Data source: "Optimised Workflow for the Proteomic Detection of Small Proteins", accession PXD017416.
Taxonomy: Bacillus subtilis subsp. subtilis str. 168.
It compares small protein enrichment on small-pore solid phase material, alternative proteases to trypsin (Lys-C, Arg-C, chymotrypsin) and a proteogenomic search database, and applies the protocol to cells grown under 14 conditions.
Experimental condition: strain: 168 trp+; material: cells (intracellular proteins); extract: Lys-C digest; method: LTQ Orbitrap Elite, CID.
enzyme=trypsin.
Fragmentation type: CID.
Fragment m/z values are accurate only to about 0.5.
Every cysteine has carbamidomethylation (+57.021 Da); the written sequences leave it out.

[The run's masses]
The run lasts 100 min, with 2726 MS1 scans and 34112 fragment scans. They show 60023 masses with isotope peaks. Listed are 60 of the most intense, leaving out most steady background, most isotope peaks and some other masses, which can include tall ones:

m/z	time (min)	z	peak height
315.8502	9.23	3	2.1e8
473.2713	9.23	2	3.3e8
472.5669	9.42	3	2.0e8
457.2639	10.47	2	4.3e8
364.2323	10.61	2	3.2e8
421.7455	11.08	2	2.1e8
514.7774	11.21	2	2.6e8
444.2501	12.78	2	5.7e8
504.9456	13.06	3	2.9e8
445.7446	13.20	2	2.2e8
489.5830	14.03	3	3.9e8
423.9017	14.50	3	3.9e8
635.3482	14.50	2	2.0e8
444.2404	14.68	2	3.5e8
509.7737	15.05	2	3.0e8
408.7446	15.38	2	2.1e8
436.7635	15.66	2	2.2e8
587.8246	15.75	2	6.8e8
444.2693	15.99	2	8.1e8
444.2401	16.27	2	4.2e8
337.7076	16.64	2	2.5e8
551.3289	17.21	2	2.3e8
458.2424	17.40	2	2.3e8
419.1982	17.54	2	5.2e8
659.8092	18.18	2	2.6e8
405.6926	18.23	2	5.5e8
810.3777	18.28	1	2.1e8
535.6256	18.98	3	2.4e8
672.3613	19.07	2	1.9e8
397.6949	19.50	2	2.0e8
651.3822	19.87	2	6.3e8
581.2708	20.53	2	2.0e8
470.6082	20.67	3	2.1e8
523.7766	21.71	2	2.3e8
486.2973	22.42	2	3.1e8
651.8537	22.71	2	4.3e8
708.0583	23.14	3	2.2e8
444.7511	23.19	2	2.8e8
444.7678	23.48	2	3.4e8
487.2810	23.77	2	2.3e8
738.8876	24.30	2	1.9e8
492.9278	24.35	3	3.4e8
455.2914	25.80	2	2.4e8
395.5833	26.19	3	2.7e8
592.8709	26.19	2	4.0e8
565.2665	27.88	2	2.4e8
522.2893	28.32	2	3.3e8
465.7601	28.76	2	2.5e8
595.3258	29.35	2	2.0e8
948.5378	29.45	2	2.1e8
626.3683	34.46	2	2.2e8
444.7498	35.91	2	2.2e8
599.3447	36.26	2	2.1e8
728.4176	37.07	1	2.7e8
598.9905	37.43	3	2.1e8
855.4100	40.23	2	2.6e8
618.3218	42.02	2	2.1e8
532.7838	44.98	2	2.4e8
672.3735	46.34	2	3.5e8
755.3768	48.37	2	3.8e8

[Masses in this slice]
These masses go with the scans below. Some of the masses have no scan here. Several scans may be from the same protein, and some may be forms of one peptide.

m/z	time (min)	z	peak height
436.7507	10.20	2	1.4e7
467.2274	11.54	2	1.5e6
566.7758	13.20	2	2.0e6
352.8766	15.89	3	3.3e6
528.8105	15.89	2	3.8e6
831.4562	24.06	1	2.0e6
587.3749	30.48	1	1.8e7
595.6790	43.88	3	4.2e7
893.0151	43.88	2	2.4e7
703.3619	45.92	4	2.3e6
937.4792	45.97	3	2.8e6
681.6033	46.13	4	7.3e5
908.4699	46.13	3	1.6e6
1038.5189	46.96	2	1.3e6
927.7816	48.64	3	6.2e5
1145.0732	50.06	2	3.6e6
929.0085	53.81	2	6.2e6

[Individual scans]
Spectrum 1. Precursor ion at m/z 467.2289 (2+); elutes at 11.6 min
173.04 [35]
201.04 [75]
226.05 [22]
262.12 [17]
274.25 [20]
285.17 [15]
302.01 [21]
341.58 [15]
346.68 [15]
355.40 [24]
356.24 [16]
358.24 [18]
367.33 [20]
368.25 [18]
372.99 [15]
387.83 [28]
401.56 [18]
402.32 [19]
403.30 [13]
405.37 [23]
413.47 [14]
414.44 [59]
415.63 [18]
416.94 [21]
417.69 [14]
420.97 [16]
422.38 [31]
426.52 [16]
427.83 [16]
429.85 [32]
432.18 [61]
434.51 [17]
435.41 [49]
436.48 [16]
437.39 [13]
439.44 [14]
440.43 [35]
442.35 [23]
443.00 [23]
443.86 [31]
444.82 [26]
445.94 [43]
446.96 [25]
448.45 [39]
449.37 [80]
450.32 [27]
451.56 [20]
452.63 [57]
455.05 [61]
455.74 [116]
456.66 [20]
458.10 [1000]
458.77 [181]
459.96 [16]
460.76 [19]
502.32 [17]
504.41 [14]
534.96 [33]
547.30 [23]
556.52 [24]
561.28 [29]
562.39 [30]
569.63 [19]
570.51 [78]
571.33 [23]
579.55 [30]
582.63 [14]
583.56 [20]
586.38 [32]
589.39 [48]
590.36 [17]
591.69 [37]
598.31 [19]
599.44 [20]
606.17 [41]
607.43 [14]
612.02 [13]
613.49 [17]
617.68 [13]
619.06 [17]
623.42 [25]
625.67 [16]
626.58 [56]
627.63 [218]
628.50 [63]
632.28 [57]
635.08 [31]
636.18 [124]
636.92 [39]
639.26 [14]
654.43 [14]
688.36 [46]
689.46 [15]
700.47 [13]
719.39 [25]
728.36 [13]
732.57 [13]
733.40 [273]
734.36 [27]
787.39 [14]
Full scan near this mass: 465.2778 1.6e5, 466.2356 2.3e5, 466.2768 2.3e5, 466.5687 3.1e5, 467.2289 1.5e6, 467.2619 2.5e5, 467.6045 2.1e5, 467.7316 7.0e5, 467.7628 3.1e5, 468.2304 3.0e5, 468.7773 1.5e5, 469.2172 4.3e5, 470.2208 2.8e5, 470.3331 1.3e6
What it could be:
#1 AETAEGIDK - 98%
Marked peaks:
a2: 173.04
b2: 201.04
b3: 302.01
y4: 432.18
prec-H2O++: 458.10
y5: 561.28
y6: 632.28
y7: 733.40
y7 iso1: 734.36

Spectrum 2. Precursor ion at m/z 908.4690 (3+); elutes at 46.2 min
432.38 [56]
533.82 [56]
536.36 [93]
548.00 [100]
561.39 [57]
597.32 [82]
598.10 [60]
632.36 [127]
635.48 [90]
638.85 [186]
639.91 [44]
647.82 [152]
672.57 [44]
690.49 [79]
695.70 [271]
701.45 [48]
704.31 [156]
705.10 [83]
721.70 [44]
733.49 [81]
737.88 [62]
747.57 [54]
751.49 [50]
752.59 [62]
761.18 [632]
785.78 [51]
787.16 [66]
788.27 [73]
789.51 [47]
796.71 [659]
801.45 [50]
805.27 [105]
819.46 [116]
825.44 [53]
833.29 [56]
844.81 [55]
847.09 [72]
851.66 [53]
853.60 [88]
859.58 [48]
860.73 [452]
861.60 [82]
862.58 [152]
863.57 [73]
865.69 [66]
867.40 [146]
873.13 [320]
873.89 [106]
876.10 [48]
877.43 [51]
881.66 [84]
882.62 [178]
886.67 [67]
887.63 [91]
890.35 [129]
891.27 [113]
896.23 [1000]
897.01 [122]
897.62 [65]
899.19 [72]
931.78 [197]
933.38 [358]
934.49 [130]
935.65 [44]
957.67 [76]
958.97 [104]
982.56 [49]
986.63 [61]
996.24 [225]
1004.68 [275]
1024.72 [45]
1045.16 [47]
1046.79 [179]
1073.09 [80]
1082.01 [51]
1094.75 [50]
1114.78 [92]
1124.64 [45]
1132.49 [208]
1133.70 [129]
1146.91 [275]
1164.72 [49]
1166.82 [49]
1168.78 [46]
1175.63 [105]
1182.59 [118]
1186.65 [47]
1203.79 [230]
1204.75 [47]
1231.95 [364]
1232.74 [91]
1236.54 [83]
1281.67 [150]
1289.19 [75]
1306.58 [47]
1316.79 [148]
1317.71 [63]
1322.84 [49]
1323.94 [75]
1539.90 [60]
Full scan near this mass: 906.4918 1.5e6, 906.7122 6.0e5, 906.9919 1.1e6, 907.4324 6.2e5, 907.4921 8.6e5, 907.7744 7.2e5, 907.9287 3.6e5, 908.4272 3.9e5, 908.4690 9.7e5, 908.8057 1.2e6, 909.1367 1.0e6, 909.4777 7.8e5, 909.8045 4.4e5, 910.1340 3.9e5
Relative to scan 1, the neutral mass is about 1789.94 Da heavier. Recurring here: scan 1's y4, y5, y6 and y7.
What it could be:
#1 GGFVEVRPDHVTILAQAAETAEGIDK - 99%
Marked peaks:
y4: 432.38
b10++: 548.00
y5: 561.39
y6: 632.36
b13-H2O++: 695.70
b13++: 704.31
y7: 733.49
b14++: 761.18
b15++: 796.71
b16++: 860.73
y8: 862.58
y8 iso1: 863.57
b17++: 896.23
b18++: 931.78
y9: 933.38
y9 iso1: 934.49
b9: 957.67
y10-H2O: 986.63
b19++: 996.24
y10: 1004.68
b20++: 1046.79
b10: 1094.75
y11: 1132.49
b22++: 1146.91
y22++: 1182.59
y12-NH3: 1186.65
y12: 1203.79
y12 iso1: 1204.75
y23++ or b24++: 1231.95
y13: 1316.79
y13 iso1: 1317.71

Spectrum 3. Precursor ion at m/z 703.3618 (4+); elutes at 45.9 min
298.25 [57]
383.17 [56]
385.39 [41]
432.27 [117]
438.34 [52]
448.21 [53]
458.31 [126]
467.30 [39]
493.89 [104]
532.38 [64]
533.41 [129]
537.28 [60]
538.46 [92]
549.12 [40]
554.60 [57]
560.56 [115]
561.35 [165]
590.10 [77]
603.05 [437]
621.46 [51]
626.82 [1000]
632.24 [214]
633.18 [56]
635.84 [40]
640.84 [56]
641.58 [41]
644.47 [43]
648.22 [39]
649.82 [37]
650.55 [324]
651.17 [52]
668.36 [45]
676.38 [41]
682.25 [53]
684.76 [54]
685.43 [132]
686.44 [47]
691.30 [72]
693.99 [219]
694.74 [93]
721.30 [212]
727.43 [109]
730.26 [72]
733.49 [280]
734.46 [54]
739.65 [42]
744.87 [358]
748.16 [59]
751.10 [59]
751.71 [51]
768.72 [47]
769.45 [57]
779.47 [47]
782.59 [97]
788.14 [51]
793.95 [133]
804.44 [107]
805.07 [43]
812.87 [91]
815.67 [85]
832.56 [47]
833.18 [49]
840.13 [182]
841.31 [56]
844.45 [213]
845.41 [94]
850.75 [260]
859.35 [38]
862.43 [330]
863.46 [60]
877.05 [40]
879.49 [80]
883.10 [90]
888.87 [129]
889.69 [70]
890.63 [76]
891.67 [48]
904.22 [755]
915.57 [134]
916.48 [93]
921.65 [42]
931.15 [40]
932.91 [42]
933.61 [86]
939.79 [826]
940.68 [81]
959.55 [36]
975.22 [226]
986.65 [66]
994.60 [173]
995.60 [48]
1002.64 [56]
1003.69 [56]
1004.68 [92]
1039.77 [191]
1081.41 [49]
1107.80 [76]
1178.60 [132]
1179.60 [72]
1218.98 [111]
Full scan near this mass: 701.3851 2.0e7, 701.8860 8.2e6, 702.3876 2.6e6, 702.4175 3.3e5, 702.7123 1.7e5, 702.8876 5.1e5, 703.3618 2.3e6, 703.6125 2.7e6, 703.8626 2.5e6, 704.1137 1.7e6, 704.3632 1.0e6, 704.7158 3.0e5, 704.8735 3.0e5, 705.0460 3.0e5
Compared with scan 2, this peptide measures about 87.03 Da heavier. Shared peaks include that scan's y4, y5, y6, y7, y8, y9 and y10. Moved by the same mass, divided by the ion's charge: that scan's b15++ to 840.13 (b16++ here), b16++ to 904.22 (b17++ here), b17++ to 939.79 (b18++ here), b18++ to 975.22 (b19++ here), b19++ to 1039.77 (b20++ here).
What it could be:
#1 SGGFVEVRPDHVTILAQAAETAEGIDK - 99%
Marked peaks:
y4: 432.27
b5: 448.21
b16+++: 560.56
y5: 561.35
b17+++: 603.05
b18+++: 626.82
y6: 632.24
y6 iso1: 633.18
b19+++: 650.55
b7: 676.38
y7: 733.49
y7 iso1: 734.46
b23+++: 793.95
b15++ or a8: 804.44
y16++: 815.67
b8: 832.56
b16++: 840.13
y8-H2O: 844.45
y8-H2O iso1: 845.41
b25+++: 850.75
y8: 862.43
y8 iso1: 863.46
b17++: 904.22
y9: 933.61
b18++: 939.79
b19++: 975.22
y10: 1004.68
b20++: 1039.77
b24++: 1218.98

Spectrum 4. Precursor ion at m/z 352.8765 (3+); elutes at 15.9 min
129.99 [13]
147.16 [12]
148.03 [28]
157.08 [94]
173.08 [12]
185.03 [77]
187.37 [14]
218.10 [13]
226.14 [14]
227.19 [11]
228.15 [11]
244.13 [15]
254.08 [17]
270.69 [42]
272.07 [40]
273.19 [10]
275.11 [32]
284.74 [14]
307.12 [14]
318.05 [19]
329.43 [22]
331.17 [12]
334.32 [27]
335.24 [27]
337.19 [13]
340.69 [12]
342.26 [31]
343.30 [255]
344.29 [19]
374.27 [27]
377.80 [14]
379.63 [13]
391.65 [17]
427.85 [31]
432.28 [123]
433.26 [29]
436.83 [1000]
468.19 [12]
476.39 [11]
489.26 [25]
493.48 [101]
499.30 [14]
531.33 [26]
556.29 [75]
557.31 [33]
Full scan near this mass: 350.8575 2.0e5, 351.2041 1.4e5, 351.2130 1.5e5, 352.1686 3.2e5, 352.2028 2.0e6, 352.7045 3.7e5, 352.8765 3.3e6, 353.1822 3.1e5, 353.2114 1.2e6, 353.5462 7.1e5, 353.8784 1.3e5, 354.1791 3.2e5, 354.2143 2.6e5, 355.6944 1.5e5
What it could be:
#1 ALNRLDVAGK - 99%
Marked peaks:
a2: 157.08
b2: 185.03
y3: 275.11
b6++: 342.26
y4: 374.27
y8++: 436.83
y5: 489.26
y9++: 493.48

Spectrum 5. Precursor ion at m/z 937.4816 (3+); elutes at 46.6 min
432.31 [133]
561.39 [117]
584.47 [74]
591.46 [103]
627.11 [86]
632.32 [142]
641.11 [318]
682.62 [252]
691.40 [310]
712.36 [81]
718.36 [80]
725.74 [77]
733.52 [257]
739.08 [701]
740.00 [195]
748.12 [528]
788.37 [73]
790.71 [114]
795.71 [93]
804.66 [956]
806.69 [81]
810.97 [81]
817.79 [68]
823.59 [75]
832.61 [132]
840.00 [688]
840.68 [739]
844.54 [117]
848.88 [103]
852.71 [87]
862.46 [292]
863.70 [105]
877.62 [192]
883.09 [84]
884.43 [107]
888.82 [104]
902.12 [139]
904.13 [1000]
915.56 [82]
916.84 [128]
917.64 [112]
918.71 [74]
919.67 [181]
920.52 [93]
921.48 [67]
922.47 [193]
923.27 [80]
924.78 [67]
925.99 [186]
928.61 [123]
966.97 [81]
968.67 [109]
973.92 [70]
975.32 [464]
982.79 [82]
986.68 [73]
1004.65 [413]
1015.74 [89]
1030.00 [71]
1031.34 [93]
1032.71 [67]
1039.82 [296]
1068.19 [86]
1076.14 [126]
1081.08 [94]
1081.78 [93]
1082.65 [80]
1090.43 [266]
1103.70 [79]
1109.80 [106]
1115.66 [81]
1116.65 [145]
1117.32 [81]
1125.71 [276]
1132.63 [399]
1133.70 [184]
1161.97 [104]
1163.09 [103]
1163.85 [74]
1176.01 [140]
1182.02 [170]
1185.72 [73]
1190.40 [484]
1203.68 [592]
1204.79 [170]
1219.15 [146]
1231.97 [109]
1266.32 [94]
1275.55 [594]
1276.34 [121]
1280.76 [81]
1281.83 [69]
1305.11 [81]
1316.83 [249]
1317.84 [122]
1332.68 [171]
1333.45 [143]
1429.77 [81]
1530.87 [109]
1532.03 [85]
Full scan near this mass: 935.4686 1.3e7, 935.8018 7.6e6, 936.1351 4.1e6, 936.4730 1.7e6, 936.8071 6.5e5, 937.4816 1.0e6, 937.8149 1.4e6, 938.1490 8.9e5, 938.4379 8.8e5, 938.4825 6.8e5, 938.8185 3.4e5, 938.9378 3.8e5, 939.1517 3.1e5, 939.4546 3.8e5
The same neutral mass as scan 3, in a different charge state. Shared peaks include scan 3's b19++, b20++, y4, y5, y6, y7, y8 and y10.
What it could be:
#1 SGGFVEVRPDHVTILAQAAETAEGIDK - 99%
Marked peaks:
y4: 432.31
y5: 561.39
b11++: 591.46
y6: 632.32
b12++: 641.11
b13-H2O++: 682.62
b13++: 691.40
y7: 733.52
b14-H2O++: 739.08
b14++: 748.12
b15-H2O++: 795.71
b15++: 804.66
b8: 832.61
b16++: 840.00
y8: 862.46
y17++: 884.43
b17++: 904.13
y9-H2O: 915.56
b19++: 975.32
y10-H2O: 986.68
y10: 1004.65
b20++: 1039.82
y20++: 1068.19
b21++: 1090.43
y11-NH3: 1115.66
b22++: 1125.71
y11: 1132.63
y11 iso1: 1133.70
y12-H2O: 1185.72
b23++: 1190.40
y12: 1203.68
y12 iso1: 1204.79
y23++: 1231.97
b25++: 1275.55
b12: 1280.76
b12 iso1: 1281.83
y13: 1316.83
y13 iso1: 1317.84
b26++: 1332.68
y14: 1429.77
y15: 1530.87
y15 iso1: 1532.03

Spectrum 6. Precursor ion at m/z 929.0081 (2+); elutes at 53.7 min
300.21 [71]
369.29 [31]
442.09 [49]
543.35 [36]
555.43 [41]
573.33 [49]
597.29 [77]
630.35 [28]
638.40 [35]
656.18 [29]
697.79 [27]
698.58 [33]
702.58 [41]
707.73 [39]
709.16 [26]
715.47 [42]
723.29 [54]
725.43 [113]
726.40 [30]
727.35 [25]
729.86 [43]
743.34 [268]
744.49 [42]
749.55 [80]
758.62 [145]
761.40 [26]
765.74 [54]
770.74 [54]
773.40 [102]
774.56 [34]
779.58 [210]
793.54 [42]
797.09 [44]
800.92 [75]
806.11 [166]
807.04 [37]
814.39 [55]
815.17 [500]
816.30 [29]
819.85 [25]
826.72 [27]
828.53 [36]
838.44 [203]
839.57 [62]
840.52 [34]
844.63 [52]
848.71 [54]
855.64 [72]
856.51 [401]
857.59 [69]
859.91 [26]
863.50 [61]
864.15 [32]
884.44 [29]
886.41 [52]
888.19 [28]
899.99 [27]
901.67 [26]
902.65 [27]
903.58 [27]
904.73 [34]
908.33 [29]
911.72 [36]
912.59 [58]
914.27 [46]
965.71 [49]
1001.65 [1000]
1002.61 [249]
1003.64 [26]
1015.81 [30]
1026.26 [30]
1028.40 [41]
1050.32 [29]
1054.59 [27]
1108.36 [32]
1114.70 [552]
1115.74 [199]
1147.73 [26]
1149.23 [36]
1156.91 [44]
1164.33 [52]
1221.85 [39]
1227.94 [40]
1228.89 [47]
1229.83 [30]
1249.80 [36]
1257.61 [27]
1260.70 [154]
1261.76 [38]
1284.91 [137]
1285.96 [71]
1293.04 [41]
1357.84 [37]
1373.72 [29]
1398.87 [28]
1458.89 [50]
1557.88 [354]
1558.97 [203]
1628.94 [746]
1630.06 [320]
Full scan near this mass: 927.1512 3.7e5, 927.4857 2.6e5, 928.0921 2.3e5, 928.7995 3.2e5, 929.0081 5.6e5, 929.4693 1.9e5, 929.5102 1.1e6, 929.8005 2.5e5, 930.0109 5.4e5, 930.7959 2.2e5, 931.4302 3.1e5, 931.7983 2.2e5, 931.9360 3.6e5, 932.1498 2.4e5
What it could be:
#1 AESGDLGILPGHIPTVAPL - 99%
Marked peaks:
y3: 300.21
b6: 573.33
b7: 630.35
a8: 715.47
b8-H2O: 725.43
b8: 743.34
b8 iso1: 744.49
b16++: 779.58
b17-H2O++: 806.11
b17++: 815.17
a9: 828.53
b9-H2O: 838.44
b9-H2O iso1: 839.57
b9: 856.51
b9 iso1: 857.59
y10: 1001.65
y10 iso1: 1002.61
y11: 1114.70
y11 iso1: 1115.74
b12: 1147.73
b13: 1260.70
b13 iso1: 1261.76
y13: 1284.91
y13 iso1: 1285.96
b14: 1357.84
b15: 1458.89
b16: 1557.88
b16 iso1: 1558.97
b17: 1628.94
b17 iso1: 1630.06

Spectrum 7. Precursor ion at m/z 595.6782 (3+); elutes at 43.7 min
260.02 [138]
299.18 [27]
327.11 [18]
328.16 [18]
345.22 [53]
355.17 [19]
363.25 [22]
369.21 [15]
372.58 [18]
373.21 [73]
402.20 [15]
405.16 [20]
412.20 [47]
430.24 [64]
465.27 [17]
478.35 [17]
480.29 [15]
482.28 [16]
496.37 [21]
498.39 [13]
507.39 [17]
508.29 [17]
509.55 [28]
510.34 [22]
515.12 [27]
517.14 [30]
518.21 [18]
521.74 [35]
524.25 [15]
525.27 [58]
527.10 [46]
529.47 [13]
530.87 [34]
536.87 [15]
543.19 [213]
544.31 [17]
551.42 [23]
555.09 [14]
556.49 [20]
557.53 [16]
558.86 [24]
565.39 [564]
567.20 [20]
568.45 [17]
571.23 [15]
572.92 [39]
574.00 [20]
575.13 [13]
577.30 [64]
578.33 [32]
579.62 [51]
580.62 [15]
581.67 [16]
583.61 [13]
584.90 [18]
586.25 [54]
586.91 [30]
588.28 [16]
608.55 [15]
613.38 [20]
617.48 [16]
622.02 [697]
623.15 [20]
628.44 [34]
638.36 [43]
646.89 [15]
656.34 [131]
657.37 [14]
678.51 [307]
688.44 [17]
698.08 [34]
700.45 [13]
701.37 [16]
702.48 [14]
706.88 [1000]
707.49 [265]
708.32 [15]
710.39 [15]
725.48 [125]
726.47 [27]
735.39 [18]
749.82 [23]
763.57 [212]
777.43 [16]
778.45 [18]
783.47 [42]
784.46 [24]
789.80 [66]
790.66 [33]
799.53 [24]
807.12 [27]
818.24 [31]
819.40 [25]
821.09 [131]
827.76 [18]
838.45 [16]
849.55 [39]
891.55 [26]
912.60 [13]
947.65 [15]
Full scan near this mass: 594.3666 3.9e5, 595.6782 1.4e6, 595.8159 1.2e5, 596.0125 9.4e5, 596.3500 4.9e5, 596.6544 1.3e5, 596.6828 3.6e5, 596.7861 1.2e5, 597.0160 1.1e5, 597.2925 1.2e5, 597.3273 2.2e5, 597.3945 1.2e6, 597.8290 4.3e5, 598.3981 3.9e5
What it could be:
#1 SGDLGILPGHIPTVAPLK - 99%
Marked peaks:
b3 or y2: 260.02
b4: 373.21
b5: 430.24
b6-H2O: 525.27
b11++: 530.87
b6: 543.19
b6 iso1: 544.31
y11++: 565.39
y12++: 622.02
y6: 628.44
b7: 656.34
b7 iso1: 657.37
y13++: 678.51
y14++: 706.88
y7: 725.48
y7 iso1: 726.47
b16++ or y15++: 763.57
y16++: 821.09
y17++: 849.55

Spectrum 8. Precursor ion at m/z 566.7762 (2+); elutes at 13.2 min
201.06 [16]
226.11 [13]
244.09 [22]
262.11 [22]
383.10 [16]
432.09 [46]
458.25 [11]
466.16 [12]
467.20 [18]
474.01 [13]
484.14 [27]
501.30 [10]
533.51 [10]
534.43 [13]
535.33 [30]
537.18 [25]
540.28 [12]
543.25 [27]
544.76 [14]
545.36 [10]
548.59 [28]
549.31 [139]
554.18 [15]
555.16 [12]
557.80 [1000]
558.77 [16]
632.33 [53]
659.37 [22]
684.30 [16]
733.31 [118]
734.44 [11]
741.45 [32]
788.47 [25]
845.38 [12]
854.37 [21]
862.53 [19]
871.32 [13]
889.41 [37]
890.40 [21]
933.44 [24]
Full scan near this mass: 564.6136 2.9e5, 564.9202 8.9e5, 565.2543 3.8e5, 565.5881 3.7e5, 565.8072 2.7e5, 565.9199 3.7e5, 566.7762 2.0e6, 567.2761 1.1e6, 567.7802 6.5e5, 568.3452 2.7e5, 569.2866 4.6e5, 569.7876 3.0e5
Compared with scan 2, this peptide measures about 1590.85 Da lighter. Shared peaks include scan 2's y6, y7 and y9.
What it could be:
#1 QAAETAEGIDK - 99%
Marked peaks:
y2-H2O: 244.09
y2: 262.11
b5-NH3: 484.14
y5-H2O: 543.25
prec-H2O++: 557.80
y6: 632.33
y7: 733.31
y7 iso1: 734.44
b9-NH3: 854.37
y9: 933.44

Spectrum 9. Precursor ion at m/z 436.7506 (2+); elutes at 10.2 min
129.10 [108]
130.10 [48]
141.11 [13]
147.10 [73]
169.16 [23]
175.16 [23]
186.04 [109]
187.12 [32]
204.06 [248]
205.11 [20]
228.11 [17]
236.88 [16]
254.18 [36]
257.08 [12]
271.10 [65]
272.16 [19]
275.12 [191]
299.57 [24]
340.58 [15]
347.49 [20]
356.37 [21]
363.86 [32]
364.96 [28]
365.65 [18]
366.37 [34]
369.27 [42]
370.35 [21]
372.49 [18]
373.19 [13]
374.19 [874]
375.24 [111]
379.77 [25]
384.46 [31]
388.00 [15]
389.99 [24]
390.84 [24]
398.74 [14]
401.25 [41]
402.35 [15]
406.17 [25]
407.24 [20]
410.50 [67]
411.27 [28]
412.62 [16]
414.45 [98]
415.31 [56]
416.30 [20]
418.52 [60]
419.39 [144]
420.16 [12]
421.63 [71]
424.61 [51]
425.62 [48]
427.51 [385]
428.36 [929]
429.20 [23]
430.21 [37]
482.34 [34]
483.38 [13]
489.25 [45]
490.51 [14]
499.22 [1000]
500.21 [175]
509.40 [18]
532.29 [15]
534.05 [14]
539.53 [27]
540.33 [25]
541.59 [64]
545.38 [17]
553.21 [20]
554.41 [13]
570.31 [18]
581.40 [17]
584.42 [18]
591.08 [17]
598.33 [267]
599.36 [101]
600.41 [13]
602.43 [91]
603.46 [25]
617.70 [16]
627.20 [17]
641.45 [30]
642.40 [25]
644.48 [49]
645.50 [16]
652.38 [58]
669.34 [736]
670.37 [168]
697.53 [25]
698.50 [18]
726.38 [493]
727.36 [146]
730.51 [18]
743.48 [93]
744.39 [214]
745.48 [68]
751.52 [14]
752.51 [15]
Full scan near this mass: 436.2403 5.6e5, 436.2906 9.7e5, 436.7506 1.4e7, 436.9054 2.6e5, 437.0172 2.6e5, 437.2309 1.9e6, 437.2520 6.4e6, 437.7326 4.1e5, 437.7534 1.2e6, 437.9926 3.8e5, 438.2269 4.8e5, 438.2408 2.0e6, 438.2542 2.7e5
Compared with scan 4, this peptide measures about 184.12 Da lighter. The peaks in common include scan 4's y3, y4 and y5.
What it could be:
#1 NRLDVAGK - 99%
Marked peaks:
y1-H2O: 129.10
y1: 147.10
y2-H2O: 186.04
y2: 204.06
b2-NH3: 254.18
b2: 271.10
y3: 275.12
y4: 374.19
y4 iso1: 375.24
prec-H2O++: 427.51
y5: 489.25
b4: 499.22
b4 iso1: 500.21
b5: 598.33
b5 iso1: 599.36
y6: 602.43
y6 iso1: 603.46
b6-NH3: 652.38
b6: 669.34
b6 iso1: 670.37
b7: 726.38
b7 iso1: 727.36

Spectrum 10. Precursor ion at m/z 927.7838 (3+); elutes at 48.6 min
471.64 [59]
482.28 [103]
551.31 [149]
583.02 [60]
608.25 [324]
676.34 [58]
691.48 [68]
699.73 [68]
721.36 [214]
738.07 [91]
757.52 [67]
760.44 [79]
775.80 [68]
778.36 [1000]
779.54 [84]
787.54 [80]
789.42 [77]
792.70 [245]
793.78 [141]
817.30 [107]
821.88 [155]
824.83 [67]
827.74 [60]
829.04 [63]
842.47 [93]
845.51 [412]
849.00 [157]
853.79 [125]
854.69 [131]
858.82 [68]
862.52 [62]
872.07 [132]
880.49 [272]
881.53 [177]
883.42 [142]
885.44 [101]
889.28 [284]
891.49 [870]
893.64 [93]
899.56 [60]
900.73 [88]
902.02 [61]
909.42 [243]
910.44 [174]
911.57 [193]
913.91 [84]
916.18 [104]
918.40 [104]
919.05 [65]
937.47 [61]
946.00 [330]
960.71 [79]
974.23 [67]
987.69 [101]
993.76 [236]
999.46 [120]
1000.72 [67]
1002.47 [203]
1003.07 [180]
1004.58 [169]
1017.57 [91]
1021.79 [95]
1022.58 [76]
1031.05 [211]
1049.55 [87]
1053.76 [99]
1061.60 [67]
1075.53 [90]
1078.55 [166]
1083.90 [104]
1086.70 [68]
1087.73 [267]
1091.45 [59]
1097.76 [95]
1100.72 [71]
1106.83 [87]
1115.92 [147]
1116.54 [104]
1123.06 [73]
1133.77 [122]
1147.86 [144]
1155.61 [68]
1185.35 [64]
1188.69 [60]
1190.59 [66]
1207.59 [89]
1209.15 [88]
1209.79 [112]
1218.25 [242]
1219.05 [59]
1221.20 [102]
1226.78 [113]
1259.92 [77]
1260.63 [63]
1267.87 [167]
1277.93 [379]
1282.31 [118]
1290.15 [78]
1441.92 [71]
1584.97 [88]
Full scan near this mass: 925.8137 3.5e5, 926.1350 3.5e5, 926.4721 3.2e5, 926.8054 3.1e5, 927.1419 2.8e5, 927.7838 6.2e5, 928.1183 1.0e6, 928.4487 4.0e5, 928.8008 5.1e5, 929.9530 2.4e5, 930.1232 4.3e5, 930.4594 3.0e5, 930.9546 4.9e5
What it could be:
#1 QVLFQDREPISYDDAIIGLGCEDK - 99%
Marked peaks:
y4: 551.31
y5: 608.25
y6: 721.36
y7-H2O: 760.44
y7: 778.36
y7 iso1: 779.54
b13-H2O++: 787.54
b15-H2O++: 880.49
y16++: 883.42
y23+++: 885.44
y8: 891.49
b16++: 946.00
b17-H2O++: 993.76
b17++: 1002.47
y9: 1004.58
b18++: 1031.05
y10: 1075.53
b19-H2O++: 1078.55
b19++: 1087.73
y20++: 1147.86
y11: 1190.59
y21++: 1221.20
b10: 1226.78
b22++: 1260.63
y22++: 1277.93

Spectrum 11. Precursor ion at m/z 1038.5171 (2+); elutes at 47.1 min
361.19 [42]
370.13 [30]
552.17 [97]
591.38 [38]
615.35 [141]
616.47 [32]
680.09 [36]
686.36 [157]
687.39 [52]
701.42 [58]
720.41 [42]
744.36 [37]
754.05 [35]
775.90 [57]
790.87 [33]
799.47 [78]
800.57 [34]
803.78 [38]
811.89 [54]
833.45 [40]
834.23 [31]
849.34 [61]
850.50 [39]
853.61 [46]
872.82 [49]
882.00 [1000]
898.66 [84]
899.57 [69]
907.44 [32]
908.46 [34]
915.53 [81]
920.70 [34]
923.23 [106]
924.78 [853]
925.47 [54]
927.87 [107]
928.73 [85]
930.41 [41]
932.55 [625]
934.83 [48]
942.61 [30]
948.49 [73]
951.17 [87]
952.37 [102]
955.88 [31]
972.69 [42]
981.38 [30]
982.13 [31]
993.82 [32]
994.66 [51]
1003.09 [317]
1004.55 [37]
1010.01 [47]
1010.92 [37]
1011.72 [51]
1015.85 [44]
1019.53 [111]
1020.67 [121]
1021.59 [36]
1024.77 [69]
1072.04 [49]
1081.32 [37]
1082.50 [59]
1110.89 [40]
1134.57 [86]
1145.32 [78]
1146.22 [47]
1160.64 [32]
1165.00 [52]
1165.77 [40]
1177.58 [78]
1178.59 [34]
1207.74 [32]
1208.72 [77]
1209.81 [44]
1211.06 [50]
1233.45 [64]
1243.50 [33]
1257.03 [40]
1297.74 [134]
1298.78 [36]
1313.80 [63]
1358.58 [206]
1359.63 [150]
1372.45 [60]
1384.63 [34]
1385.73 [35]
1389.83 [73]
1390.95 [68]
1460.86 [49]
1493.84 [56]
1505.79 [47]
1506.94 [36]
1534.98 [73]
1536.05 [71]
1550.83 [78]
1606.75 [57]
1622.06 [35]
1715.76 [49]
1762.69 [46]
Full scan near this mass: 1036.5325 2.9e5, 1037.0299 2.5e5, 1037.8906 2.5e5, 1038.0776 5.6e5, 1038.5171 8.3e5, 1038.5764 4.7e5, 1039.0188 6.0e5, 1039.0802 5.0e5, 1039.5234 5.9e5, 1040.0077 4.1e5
What it could be:
#1 IVTPDGPVYDADIEMVSVR - 99%
Marked peaks:
y3: 361.19
y5: 591.38
y6: 720.41
y7: 833.45
y16++: 882.00
y8-H2O: 930.41
y17++: 932.55
b9: 942.61
y8: 948.49
y9: 1019.53
y10: 1134.57
b12: 1243.50
y11: 1297.74
y11 iso1: 1298.78
y13: 1493.84
y14: 1550.83
b16: 1715.76

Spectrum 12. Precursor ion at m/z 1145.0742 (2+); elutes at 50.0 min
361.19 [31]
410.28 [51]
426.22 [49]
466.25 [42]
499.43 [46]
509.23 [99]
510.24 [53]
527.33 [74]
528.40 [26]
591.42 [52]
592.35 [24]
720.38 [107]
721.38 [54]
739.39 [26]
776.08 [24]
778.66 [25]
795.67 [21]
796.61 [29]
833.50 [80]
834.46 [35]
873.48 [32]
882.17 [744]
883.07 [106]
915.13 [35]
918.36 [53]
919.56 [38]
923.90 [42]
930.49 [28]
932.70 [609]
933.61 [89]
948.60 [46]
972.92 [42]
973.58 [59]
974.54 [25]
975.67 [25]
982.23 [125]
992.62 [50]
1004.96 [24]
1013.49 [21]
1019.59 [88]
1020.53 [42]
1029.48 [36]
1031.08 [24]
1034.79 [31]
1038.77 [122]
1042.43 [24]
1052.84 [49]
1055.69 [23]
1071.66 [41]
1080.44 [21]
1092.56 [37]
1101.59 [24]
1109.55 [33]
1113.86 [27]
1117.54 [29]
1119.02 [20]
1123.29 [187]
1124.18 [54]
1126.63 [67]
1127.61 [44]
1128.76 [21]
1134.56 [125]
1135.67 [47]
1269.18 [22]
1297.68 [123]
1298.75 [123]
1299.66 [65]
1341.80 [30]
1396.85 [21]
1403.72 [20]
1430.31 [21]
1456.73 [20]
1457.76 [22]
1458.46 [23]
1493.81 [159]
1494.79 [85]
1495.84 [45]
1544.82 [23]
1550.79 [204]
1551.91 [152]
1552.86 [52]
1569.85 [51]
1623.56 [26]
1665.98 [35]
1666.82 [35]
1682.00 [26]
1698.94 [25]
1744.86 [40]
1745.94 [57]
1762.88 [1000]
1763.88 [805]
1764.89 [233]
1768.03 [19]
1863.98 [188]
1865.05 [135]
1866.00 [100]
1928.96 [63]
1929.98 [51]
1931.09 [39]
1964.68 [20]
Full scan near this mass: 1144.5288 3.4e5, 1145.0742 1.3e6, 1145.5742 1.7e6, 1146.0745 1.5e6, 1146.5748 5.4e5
Compared with scan 11, this peptide measures about 213.11 Da heavier. The peaks in common include scan 11's y8, y9, y10, y11, y13, y14, y16++ and y17++. Shifted by that mass: that scan's b12 to 1456.73 (b14 here), b16 to 1928.96 (b18 here).
What it could be:
#1 VNIVTPDGPVYDADIEMVSVR - 99%
Marked peaks:
y3: 361.19
b4: 426.22
a5: 499.43
b5-H2O: 509.23
b5: 527.33
b5 iso1: 528.40
y5: 591.42
y5 iso1: 592.35
y6: 720.38
b7: 739.39
y14++: 776.08
b8: 796.61
y7: 833.50
y7 iso1: 834.46
y16++: 882.17
y8-H2O: 930.49
y17++: 932.70
y8: 948.60
y18++: 982.23
b10: 992.62
y9: 1019.59
y9 iso1: 1020.53
y19++: 1038.77
y10-NH3: 1117.54
y10: 1134.56
y10 iso1: 1135.67
y11: 1297.68
y11 iso1: 1298.75
b13: 1341.80
y12: 1396.85
b14: 1456.73
b14 iso1: 1457.76
y13: 1493.81
y13 iso1: 1494.79
y14: 1550.79
y14 iso1: 1551.91
b15: 1569.85
b16: 1698.94
y16-H2O: 1744.86
y16-NH3: 1745.94
y16: 1762.88
y16 iso1: 1763.88
y17: 1863.98
y17 iso1: 1865.05
b18: 1928.96
b18 iso1: 1929.98

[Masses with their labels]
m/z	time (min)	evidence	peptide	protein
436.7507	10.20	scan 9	NRLDVAGK	atpC
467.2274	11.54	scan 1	AETAEGIDK	atpC
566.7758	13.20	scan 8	QAAETAEGIDK	atpC
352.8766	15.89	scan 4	ALNRLDVAGK	atpC
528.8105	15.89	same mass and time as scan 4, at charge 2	ALNRLDVAGK	atpC
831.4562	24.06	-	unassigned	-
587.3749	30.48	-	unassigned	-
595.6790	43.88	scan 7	SGDLGILPGHIPTVAPLK	atpC
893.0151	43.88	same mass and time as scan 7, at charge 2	SGDLGILPGHIPTVAPLK	atpC
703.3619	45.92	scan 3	SGGFVEVRPDHVTILAQAAETAEGIDK	atpC
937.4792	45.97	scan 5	SGGFVEVRPDHVTILAQAAETAEGIDK	atpC
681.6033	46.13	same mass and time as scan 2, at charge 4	GGFVEVRPDHVTILAQAAETAEGIDK	atpC
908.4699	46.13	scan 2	GGFVEVRPDHVTILAQAAETAEGIDK	atpC
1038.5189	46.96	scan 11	IVTPDGPVYDADIEMVSVR	atpC
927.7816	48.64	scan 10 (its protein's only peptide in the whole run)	QVLFQDREPISYDDAIIGLGCEDK	yutJ (rests on one peptide)
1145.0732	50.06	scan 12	VNIVTPDGPVYDADIEMVSVR	atpC
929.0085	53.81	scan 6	AESGDLGILPGHIPTVAPL	atpC

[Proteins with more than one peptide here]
- Scans 1, 2, 3, 4, 5, 6, 7, 8, 9, 11 and 12: 10 peptides of ATP synthase epsilon chain (atpC, P37812). These scans cover residues 6-46, 64-90 and 123-132 of its 132 residues.